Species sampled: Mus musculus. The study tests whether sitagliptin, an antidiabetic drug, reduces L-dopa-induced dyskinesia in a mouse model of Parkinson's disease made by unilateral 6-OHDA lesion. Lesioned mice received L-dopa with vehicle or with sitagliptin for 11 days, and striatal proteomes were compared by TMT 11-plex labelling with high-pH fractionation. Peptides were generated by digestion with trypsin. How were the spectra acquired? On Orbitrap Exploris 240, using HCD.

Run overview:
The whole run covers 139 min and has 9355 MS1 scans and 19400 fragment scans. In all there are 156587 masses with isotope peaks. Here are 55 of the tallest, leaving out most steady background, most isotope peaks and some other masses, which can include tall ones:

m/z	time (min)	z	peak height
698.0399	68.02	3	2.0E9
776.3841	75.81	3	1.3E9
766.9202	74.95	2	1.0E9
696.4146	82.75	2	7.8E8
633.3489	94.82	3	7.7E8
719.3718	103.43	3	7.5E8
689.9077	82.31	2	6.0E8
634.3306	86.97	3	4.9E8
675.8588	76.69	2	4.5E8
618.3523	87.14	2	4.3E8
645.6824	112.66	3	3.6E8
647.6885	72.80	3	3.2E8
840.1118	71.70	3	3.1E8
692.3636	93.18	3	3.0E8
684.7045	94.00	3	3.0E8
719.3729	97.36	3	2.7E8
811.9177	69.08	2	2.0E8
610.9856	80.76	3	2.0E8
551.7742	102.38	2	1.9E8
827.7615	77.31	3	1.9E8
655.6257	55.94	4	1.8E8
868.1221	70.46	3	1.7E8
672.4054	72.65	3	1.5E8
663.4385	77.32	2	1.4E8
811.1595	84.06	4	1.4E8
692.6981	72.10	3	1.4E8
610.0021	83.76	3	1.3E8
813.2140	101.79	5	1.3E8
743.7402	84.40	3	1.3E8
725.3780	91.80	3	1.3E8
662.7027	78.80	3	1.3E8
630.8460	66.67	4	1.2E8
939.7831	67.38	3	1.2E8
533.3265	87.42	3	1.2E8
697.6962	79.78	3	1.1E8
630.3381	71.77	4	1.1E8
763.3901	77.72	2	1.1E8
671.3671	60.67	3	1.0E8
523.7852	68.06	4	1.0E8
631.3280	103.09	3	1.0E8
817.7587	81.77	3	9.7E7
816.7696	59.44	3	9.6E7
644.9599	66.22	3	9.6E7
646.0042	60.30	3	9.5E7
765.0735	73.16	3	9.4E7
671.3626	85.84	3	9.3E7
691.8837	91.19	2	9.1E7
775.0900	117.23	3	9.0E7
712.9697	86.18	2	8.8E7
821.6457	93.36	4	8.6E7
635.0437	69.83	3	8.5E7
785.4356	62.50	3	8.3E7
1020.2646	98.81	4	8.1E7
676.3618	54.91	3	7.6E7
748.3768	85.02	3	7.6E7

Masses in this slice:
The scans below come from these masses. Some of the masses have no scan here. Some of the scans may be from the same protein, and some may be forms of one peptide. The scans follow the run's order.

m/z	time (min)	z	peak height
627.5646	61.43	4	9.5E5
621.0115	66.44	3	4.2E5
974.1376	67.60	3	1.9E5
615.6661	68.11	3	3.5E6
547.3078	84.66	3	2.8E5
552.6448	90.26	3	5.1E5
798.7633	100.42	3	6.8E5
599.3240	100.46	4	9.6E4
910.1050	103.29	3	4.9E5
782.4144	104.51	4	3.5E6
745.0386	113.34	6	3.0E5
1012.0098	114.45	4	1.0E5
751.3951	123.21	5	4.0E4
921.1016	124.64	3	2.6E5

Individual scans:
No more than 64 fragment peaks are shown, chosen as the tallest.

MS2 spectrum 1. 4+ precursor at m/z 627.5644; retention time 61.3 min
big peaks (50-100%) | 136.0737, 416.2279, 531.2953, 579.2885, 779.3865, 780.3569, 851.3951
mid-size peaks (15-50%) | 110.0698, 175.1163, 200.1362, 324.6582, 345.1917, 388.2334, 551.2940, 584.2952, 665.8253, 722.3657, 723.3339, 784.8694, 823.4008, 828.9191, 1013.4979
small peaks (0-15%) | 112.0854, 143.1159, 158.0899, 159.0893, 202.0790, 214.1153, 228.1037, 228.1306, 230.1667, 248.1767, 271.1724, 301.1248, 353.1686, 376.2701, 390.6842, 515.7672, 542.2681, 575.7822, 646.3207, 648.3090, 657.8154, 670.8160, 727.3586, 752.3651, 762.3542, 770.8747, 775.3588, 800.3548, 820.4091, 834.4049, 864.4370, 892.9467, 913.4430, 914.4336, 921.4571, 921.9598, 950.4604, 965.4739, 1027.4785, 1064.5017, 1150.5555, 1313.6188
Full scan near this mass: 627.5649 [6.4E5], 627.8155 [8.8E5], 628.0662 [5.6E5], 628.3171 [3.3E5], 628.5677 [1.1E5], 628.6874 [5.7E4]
Plausible peptides:
1. (+229.16)-DAYSGGAVNLYHVREDGWIR (confidence 99%)
Protein: Proteasome subunit beta type-5 (Psmb5, O55234)
Peak labels: [(110.07, "H immonium"), (112.09, "R-NH3 immonium"), (136.07, "Y immonium"), (158.09, "y1-NH3"), (159.09, "W immonium"), (175.12, "y1"), (200.14, "int(NL-CO)"), (202.08, "int(SGG)"), (214.12, "int(VN)"), (228.13, "int(NL)"), (230.17, "tag ion"), (271.17, "y2-NH3"), (301.12, "int(YH)"), (345.19, "b1"), (388.23, "a2"), (416.23, "b2"), (515.77, "y8 2+"), (531.30, "y4"), (551.29, "a3"), (575.78, "y9-NH3 2+"), (579.29, "b3"), (584.30, "y9 2+"), (646.32, "y5"), (648.31, "b4-H2O"), (665.83, "y10 2+"), (722.37, "y11 2+"), (723.33, "b5"), (752.37, "a6"), (762.35, "b6-H2O"), (770.87, "y12-NH3 2+"), (775.36, "y6"), (779.39, "y12 2+"), (780.36, "b6"), (820.41, "y13-NH3 2+"), (823.40, "a7"), (828.92, "y13 2+"), (851.40, "b7"), (864.44, "y14 2+"), (892.95, "y15 2+"), (913.44, "y7-H2O"), (914.43, "y7-NH3"), (921.46, "y16 2+"), (921.96, "y16 2+ M+1"), (950.46, "b8"), (1013.50, "y8-NH3"), (1064.50, "b9"), (1150.56, "y9-NH3"), (1313.62, "y10-NH3")]

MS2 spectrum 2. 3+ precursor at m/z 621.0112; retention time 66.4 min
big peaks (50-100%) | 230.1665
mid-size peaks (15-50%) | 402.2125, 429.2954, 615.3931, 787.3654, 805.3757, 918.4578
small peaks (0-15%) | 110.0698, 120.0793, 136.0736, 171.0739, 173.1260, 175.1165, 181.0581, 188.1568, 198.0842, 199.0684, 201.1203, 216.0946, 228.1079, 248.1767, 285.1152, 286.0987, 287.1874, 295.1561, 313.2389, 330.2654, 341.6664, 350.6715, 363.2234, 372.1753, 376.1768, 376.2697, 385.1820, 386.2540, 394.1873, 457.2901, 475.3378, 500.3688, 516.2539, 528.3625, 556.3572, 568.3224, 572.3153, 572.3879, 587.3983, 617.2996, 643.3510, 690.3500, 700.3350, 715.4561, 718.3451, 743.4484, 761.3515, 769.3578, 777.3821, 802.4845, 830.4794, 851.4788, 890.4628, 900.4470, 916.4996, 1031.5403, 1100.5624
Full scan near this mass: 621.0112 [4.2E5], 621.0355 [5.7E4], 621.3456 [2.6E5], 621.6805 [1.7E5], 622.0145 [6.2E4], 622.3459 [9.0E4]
Plausible peptides:
1. (+229.16)-GNN(-17.03)TTSLLSQSVAK(+229.16) (confidence 20%)
2. (+229.16)-GN(-17.03)NTTSLLSQSVAK(+229.16) (confidence 15%)
The fragments leave the site open.
Protein: Cytochrome b-c1 complex subunit 2, mitochondrial (Uqcrc2, Q9DB77), if the peptide is right
Peak labels (top candidate): [(230.17, "tag ion"), (287.19, "b1"), (376.27, "y1"), (429.30, "y2-H2O"), (528.36, "y3-H2O"), (615.39, "y4-H2O"), (700.34, "b5"), (743.45, "y5-H2O"), (769.36, "b6-H2O"), (787.37, "b6"), (830.48, "y6-H2O"), (900.45, "b7"), (1100.56, "b9")]

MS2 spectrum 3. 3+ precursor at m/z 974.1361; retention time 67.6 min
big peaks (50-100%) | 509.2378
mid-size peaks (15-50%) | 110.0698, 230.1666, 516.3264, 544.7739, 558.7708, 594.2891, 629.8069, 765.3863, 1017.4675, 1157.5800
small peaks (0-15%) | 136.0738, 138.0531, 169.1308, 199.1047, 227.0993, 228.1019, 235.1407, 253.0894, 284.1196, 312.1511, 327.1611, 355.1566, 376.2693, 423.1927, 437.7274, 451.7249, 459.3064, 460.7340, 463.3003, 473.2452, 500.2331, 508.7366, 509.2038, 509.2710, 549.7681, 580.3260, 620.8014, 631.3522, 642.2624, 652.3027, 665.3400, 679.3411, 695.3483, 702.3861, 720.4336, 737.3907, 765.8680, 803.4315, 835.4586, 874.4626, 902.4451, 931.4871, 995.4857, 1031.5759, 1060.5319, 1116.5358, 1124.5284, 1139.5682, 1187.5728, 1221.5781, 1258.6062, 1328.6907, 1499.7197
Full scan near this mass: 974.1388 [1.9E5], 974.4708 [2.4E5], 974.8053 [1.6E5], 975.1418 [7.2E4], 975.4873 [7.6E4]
Plausible peptides:
1. (+229.16)-DYSGLHDVAAVGDGLPEGATAN(+0.98)GM(+15.99)K(+229.16) (confidence 99%)
Protein: Solute carrier family 22 member 23 (Slc22a23, Q3UHH2)
Peak labels: [(110.07, "H immonium"), (136.07, "Y immonium"), (199.10, "int(PE-CO)"), (227.10, "int(PE)"), (230.17, "tag ion"), (253.09, "int(HD)"), (284.12, "int(PEG)"), (355.16, "int(PEGA)"), (376.27, "y1"), (423.19, "int(GLHD)"), (451.72, "b6 2+"), (459.31, "y2-CH4SO"), (460.73, "y7-H2O 2+"), (500.23, "b7-H2O 2+"), (509.24, "b7 2+"), (516.33, "y3-CH4SO"), (549.77, "b8-H2O 2+"), (558.77, "b8 2+"), (580.33, "y3"), (594.29, "b9 2+"), (620.80, "b10-H2O 2+"), (629.81, "b10 2+"), (631.35, "y4-CH4SO"), (652.30, "b4"), (679.34, "b11 2+"), (695.35, "y4"), (702.39, "y5-CH4SO"), (737.39, "a5"), (765.39, "b5"), (803.43, "y6-CH4SO"), (902.45, "b6"), (931.49, "y8-CH4SO"), (995.49, "y8"), (1017.47, "b7"), (1060.53, "y9-CH4SO"), (1116.54, "b8"), (1124.53, "y9"), (1157.58, "y10-CH4SO"), (1187.57, "b9"), (1221.58, "y10"), (1258.61, "b10")]

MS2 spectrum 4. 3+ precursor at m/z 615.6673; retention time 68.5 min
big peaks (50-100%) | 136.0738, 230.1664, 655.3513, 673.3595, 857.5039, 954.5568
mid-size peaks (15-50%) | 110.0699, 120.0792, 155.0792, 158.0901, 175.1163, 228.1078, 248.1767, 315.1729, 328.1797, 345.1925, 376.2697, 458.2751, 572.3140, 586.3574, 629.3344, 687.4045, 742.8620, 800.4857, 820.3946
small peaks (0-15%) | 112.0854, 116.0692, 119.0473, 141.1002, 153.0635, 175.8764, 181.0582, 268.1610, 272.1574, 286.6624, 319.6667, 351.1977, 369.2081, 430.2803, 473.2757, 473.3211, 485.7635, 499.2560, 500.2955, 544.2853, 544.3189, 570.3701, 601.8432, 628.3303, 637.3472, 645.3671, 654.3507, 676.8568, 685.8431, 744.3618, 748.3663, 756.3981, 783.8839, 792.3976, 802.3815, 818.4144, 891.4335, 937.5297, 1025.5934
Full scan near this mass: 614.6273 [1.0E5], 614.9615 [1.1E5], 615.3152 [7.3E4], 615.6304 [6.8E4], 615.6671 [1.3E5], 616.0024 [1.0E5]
Plausible peptides:
1. (+229.16)-DLNTM(+15.99)APGLTIQAVR (confidence 99%)
Protein: Erlin-1 (Erlin1, Q91X78)
Peak labels: [(112.09, "R-NH3 immonium"), (155.08, "int(PG)"), (158.09, "y1-NH3"), (175.12, "y1"), (230.17, "tag ion"), (268.16, "int(PGL)"), (272.16, "int(GLT)"), (345.19, "b1"), (369.21, "int(PGLT)"), (430.28, "a2"), (458.28, "b2"), (473.28, "y4"), (544.32, "a3"), (572.31, "b3"), (586.36, "y5"), (628.33, "y12-H2O 2+"), (637.35, "y12 2+"), (645.37, "a4"), (655.35, "b4-H2O"), (673.36, "b4"), (685.84, "y13-NH3 2+"), (687.40, "y6"), (756.40, "b5-CH4SO"), (792.40, "a5"), (800.49, "y7"), (802.38, "b5-H2O"), (820.39, "b5"), (857.50, "y8"), (891.43, "b6"), (937.53, "y9-NH3"), (954.56, "y9"), (1025.59, "y10")]

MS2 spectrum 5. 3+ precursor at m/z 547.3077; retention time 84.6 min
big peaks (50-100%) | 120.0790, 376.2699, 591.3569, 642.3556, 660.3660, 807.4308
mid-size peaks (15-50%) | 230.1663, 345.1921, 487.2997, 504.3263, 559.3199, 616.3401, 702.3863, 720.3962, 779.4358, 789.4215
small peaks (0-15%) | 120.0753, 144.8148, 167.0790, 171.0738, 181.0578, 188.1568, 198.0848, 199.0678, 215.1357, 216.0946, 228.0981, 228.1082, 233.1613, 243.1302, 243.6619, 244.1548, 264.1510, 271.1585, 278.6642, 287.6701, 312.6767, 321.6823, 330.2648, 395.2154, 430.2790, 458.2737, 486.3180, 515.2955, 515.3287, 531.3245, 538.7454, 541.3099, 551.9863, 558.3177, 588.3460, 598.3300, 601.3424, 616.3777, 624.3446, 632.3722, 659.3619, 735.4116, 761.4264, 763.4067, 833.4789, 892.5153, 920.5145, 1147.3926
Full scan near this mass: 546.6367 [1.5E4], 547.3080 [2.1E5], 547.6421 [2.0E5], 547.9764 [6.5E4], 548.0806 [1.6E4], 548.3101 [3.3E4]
Plausible peptides:
1. (+229.16)-DLTTFLESQK(+229.16) (confidence 99%)
Protein: Serine/threonine-protein kinase TAO3 (Taok3, Q8BYC6)
Peak labels: [(120.08, "F immonium"), (198.08, "int(SQ-H2O)"), (215.14, "int(LT)"), (216.09, "int(SQ)"), (230.17, "tag ion"), (243.13, "int(LE)"), (244.15, "y2-NH3 2+"), (287.67, "y3-NH3 2+"), (345.19, "b1"), (376.27, "y1"), (430.28, "a2"), (458.27, "b2"), (486.32, "y2-H2O"), (487.30, "y2-NH3"), (504.33, "y2"), (531.32, "a3"), (559.32, "b3"), (591.36, "y3"), (632.37, "a4"), (642.36, "b4-H2O"), (660.37, "b4"), (702.39, "y4-H2O"), (720.40, "y4"), (779.44, "a5"), (789.42, "b5-H2O"), (807.43, "b5"), (833.48, "y5"), (892.52, "a6"), (920.51, "b6")]

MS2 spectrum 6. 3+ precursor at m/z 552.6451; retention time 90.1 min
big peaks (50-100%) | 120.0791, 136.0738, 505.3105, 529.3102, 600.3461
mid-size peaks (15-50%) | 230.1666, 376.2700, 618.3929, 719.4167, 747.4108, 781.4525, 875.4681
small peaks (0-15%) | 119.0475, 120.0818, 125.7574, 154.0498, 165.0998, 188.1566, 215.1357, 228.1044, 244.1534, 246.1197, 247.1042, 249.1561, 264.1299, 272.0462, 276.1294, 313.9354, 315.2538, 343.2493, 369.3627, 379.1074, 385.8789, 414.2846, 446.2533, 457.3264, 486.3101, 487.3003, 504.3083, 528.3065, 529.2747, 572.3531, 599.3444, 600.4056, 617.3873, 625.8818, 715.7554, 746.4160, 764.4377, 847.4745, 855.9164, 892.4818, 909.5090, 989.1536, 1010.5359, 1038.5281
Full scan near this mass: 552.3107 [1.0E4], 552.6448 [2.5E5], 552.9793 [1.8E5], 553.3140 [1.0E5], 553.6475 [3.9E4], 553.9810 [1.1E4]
Plausible peptides:
1. (+229.16)-LADAFQYIEK(+229.16) (confidence 99%)
Protein: Phospholipid-transporting ATPase IF (Atp11b, Q6DFW5)
Peak labels: [(120.08, "F immonium"), (136.07, "Y immonium"), (230.17, "tag ion"), (244.15, "y2-H2O 2+"), (276.13, "int(FQ)"), (315.25, "a1"), (343.25, "b1"), (376.27, "y1"), (414.28, "b2"), (446.25, "y5-H2O 2+"), (487.30, "y2-H2O"), (505.31, "y2"), (529.31, "b3"), (572.35, "a4"), (600.35, "b4"), (618.39, "y3"), (719.42, "a5"), (747.41, "b5"), (781.45, "y4"), (847.47, "a6"), (875.47, "b6"), (892.48, "y5-NH3"), (909.51, "y5"), (1010.54, "a7"), (1038.53, "b7")]

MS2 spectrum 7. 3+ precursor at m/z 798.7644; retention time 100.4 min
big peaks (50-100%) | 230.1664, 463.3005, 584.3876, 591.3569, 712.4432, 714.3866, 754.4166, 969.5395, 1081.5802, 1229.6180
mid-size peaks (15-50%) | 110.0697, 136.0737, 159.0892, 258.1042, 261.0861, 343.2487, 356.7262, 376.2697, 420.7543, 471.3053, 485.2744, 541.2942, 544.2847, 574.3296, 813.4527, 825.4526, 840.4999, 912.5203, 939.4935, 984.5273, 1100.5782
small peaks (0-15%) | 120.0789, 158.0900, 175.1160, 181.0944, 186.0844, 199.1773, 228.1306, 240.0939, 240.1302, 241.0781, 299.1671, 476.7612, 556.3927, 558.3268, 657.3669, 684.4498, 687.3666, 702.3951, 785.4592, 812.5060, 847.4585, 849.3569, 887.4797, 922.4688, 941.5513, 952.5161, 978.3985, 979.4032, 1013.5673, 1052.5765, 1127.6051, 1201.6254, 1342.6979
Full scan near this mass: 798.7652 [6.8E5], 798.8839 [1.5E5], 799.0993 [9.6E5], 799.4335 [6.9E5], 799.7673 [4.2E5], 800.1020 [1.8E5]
Plausible peptides:
1. (+229.16)-LQLQQEMELLNAYQSK(+229.16) (confidence 99%)
Protein: Serine/threonine-protein kinase TAO3 (Taok3, Q8BYC6)
Peak labels: [(136.07, "Y immonium"), (158.09, "int(NA-CO)"), (186.08, "int(NA)"), (228.13, "int(LN)"), (230.17, "tag ion"), (240.09, "int(QE-H2O)"), (258.10, "int(QE)"), (261.09, "int(EM)"), (299.17, "int(LNA)"), (343.25, "b1"), (376.27, "y1"), (463.30, "y2"), (471.31, "b2"), (556.39, "a3"), (574.33, "y3-NH3"), (584.39, "b3"), (591.36, "y3"), (684.45, "a4"), (712.44, "b4"), (754.42, "y4"), (812.51, "a5"), (825.45, "y5"), (840.50, "b5"), (922.47, "y6-NH3"), (939.49, "y6"), (941.55, "a6"), (952.52, "b6-NH3"), (969.54, "b6"), (1052.58, "y7"), (1100.58, "b7"), (1201.63, "a8"), (1229.62, "b8"), (1342.70, "b9")]

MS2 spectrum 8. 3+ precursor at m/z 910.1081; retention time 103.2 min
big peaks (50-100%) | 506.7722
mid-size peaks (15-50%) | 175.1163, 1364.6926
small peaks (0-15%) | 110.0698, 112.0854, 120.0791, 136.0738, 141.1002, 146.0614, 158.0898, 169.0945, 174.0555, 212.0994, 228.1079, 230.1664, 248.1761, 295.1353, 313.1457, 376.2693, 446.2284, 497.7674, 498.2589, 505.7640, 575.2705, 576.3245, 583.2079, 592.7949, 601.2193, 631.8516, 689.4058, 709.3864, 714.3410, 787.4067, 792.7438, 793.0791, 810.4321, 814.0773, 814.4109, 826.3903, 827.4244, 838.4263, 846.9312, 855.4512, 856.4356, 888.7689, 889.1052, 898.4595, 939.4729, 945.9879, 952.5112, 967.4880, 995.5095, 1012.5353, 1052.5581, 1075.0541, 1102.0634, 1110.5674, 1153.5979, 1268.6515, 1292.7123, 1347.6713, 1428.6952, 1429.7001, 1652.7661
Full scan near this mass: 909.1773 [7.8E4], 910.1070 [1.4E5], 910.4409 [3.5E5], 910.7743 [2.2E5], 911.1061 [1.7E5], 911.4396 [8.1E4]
Plausible peptides:
1. (+42.01)-MDPNTIIEALRGTM(+15.99)DPALREAAER (confidence 90%)
Protein: Importin-7 (Ipo7, Q9EPL8)
Peak labels: [(112.09, "R-NH3 immonium"), (141.10, "int(PA-CO)"), (146.06, "a1"), (158.09, "y1-NH3"), (169.09, "int(PA)"), (174.06, "b1"), (175.12, "y1"), (212.10, "int(PN)"), (295.14, "int(PNT-H2O)"), (313.15, "int(PNT)"), (446.23, "y4"), (497.77, "y9-H2O 2+"), (498.26, "y9-NH3 2+"), (506.77, "y9 2+"), (575.27, "y5"), (583.21, "b5-H2O"), (601.22, "b5"), (714.34, "y6-NH3"), (814.08, "y22 3+"), (814.41, "y22 3+ M+1"), (827.42, "y7-NH3"), (888.77, "precursor-CH4SO 3+"), (889.11, "precursor-CH4SO 3+ M+1"), (898.46, "y8-NH3"), (995.51, "y9-NH3"), (1012.54, "y9"), (1652.77, "b15-CH4SO")]

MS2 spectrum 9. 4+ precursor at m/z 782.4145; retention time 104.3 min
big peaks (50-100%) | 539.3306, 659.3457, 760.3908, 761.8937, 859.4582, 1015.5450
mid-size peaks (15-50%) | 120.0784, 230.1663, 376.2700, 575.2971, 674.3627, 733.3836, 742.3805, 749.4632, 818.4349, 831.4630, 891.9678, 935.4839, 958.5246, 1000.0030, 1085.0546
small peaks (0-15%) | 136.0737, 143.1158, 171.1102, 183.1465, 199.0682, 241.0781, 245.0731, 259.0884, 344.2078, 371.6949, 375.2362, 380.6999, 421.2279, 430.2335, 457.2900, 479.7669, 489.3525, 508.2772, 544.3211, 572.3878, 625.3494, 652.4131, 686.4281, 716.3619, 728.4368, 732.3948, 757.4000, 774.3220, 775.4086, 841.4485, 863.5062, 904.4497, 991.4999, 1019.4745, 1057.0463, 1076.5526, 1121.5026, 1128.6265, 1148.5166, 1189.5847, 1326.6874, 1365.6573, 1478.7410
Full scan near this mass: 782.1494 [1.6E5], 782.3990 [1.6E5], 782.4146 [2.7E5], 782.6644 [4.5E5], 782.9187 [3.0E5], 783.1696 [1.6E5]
Plausible peptides:
1. (+229.16)-NLSDTVVGLESFIGSERETNPLYK(+229.16) (confidence 99%)
Protein: Elongator complex protein 4 (Elp4, Q9ER73)
Peak labels: [(120.08, "F immonium"), (136.07, "Y immonium"), (143.12, "int(GL-CO)"), (171.11, "int(GL)"), (230.17, "tag ion"), (344.21, "b1"), (375.24, "y4 2+"), (376.27, "y1"), (457.29, "b2"), (539.33, "y2"), (544.32, "b3"), (625.35, "y8 2+"), (652.41, "y3"), (659.35, "b4"), (732.39, "a5"), (733.38, "y10 2+"), (742.38, "b5-H2O"), (749.46, "y4"), (760.39, "b5"), (761.89, "y11 2+"), (818.43, "y12 2+"), (831.46, "a6"), (841.45, "b6-H2O"), (859.46, "b6"), (863.51, "y5"), (891.97, "y13 2+"), (935.48, "y14 2+"), (958.52, "b7"), (991.50, "y15-NH3 2+"), (1000.00, "y15 2+"), (1015.55, "b8"), (1085.05, "y17 2+"), (1128.63, "b9"), (1189.58, "b20 2+"), (1326.69, "b11-H2O")]

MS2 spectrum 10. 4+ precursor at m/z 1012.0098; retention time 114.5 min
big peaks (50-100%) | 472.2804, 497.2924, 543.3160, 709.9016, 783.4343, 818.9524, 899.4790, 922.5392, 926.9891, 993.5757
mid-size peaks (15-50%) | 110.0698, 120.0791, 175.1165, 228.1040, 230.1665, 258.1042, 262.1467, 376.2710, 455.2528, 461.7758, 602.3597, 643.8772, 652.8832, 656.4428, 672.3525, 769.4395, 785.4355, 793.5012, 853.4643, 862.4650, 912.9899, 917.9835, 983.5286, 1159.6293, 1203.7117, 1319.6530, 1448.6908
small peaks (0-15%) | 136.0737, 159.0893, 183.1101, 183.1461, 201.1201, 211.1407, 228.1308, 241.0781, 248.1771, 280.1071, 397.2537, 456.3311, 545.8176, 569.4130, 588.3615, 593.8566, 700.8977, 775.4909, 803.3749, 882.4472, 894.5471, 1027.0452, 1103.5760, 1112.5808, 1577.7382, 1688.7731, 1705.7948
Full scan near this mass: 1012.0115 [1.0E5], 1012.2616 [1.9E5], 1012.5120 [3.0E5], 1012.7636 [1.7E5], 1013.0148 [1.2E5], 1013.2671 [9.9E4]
Plausible peptides:
1. (+229.16)-LLISHEAPLTGGFASEISSTVQEEC(+57.02)FLNLEAPISR (confidence 99%)
Protein: 2-oxoisovalerate dehydrogenase subunit beta, mitochondrial (Bckdhb, Q6P3A8)
Peak labels: [(110.07, "H immonium"), (120.08, "F immonium"), (175.12, "y1"), (183.11, "int(IS-H2O)"), (183.15, "int(PL-CO)"), (201.12, "int(IS)"), (211.14, "int(PL)"), (228.13, "y4-NH3 2+"), (230.17, "tag ion"), (258.10, "int(QE)"), (262.15, "y2"), (397.25, "b5 2+"), (455.25, "y4-NH3"), (456.33, "b2"), (461.78, "b6 2+"), (472.28, "y4"), (497.29, "b7 2+"), (543.32, "y5"), (545.82, "b8 2+"), (569.41, "b3"), (602.36, "b9 2+"), (643.88, "b10-H2O 2+"), (652.88, "b10 2+"), (656.44, "b4"), (672.35, "y6"), (700.90, "b12-H2O 2+"), (709.90, "b12 2+"), (775.49, "b5-H2O"), (783.43, "b13 2+"), (785.44, "y7"), (793.50, "b5"), (818.95, "b14 2+"), (853.46, "b15-H2O 2+"), (862.47, "b15 2+"), (882.45, "y8-NH3"), (894.55, "a6"), (899.48, "y8"), (917.98, "b16-H2O 2+"), (922.54, "b6"), (926.99, "b16 2+"), (983.53, "b17 2+"), (993.58, "b7"), (1027.05, "b18 2+"), (1159.63, "y10"), (1203.71, "b9"), (1319.65, "y11"), (1448.69, "y12"), (1577.74, "y13"), (1688.77, "y14-NH3"), (1705.79, "y14")]

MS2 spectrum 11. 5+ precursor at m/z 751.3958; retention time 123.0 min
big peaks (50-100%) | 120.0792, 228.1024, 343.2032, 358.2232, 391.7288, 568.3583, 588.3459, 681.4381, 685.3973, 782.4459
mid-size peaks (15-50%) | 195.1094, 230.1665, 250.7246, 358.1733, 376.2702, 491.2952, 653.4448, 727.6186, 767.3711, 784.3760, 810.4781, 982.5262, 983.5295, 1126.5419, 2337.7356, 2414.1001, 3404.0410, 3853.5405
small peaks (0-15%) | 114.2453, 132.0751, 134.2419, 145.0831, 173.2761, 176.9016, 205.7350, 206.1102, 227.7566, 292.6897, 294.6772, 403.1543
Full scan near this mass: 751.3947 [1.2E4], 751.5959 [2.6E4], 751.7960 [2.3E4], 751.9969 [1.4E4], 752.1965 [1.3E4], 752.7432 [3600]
Plausible peptides:
1. (+229.16)-QPLLEDGFDTIPLM(+15.99)TPLDVNQLQFPPPDK(+229.16) (confidence 90%)
Protein: Neuronal vesicle trafficking-associated protein 1 (Nsg1, Q62092)
Peak labels: [(120.08, "F immonium"), (195.11, "int(PP)"), (230.17, "tag ion"), (294.68, "y3 2+"), (343.20, "y4 2+"), (358.17, "int(PLM(+15.99))"), (358.22, "b1"), (376.27, "y1"), (391.73, "y5 2+"), (491.30, "y2"), (568.36, "b3"), (588.35, "y3"), (653.44, "a4"), (681.44, "b4"), (685.40, "y4"), (782.45, "y5"), (810.48, "b5"), (982.53, "b7"), (983.53, "b7 M+1")]

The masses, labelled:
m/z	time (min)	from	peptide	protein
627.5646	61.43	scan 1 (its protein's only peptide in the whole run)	(+229.16)-DAYSGGAVNLYHVREDGWIR	Psmb5 (rests on one peptide)
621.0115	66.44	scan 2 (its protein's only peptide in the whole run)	(+229.16)-GNN(-17.03)TTSLLSQSVAK(+229.16) (only a guess)	Uqcrc2, if the peptide is right (rests on one peptide)
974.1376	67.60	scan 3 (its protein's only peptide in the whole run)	(+229.16)-DYSGLHDVAAVGDGLPEGATAN(+0.98)GM(+15.99)K(+229.16)	Slc22a23 (rests on one peptide)
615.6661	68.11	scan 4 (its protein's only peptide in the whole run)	(+229.16)-DLNTM(+15.99)APGLTIQAVR	Erlin1 (rests on one peptide)
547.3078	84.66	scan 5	(+229.16)-DLTTFLESQK(+229.16)	Taok3
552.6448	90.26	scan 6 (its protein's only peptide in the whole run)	(+229.16)-LADAFQYIEK(+229.16)	Atp11b (rests on one peptide)
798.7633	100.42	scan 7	(+229.16)-LQLQQEMELLNAYQSK(+229.16)	Taok3
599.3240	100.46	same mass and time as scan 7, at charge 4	(+229.16)-LQLQQEMELLNAYQSK(+229.16)	Taok3
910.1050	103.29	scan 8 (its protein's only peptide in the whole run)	(+42.01)-MDPNTIIEALRGTM(+15.99)DPALREAAER	Ipo7 (rests on one peptide)
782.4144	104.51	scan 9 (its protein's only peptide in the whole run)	(+229.16)-NLSDTVVGLESFIGSERETNPLYK(+229.16)	Elp4 (rests on one peptide)
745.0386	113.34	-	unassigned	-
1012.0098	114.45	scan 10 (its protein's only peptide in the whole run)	(+229.16)-LLISHEAPLTGGFASEISSTVQEEC(+57.02)FLNLEAPISR	Bckdhb (rests on one peptide)
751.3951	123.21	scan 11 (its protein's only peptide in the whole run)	(+229.16)-QPLLEDGFDTIPLM(+15.99)TPLDVNQLQFPPPDK(+229.16)	Nsg1 (rests on one peptide)
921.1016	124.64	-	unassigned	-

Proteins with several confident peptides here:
- Scans 5 and 7: 2 peptides of Serine/threonine-protein kinase TAO3 (Taok3, Q8BYC6). These scans cover residues 544-553 and 800-815 of its 898 residues.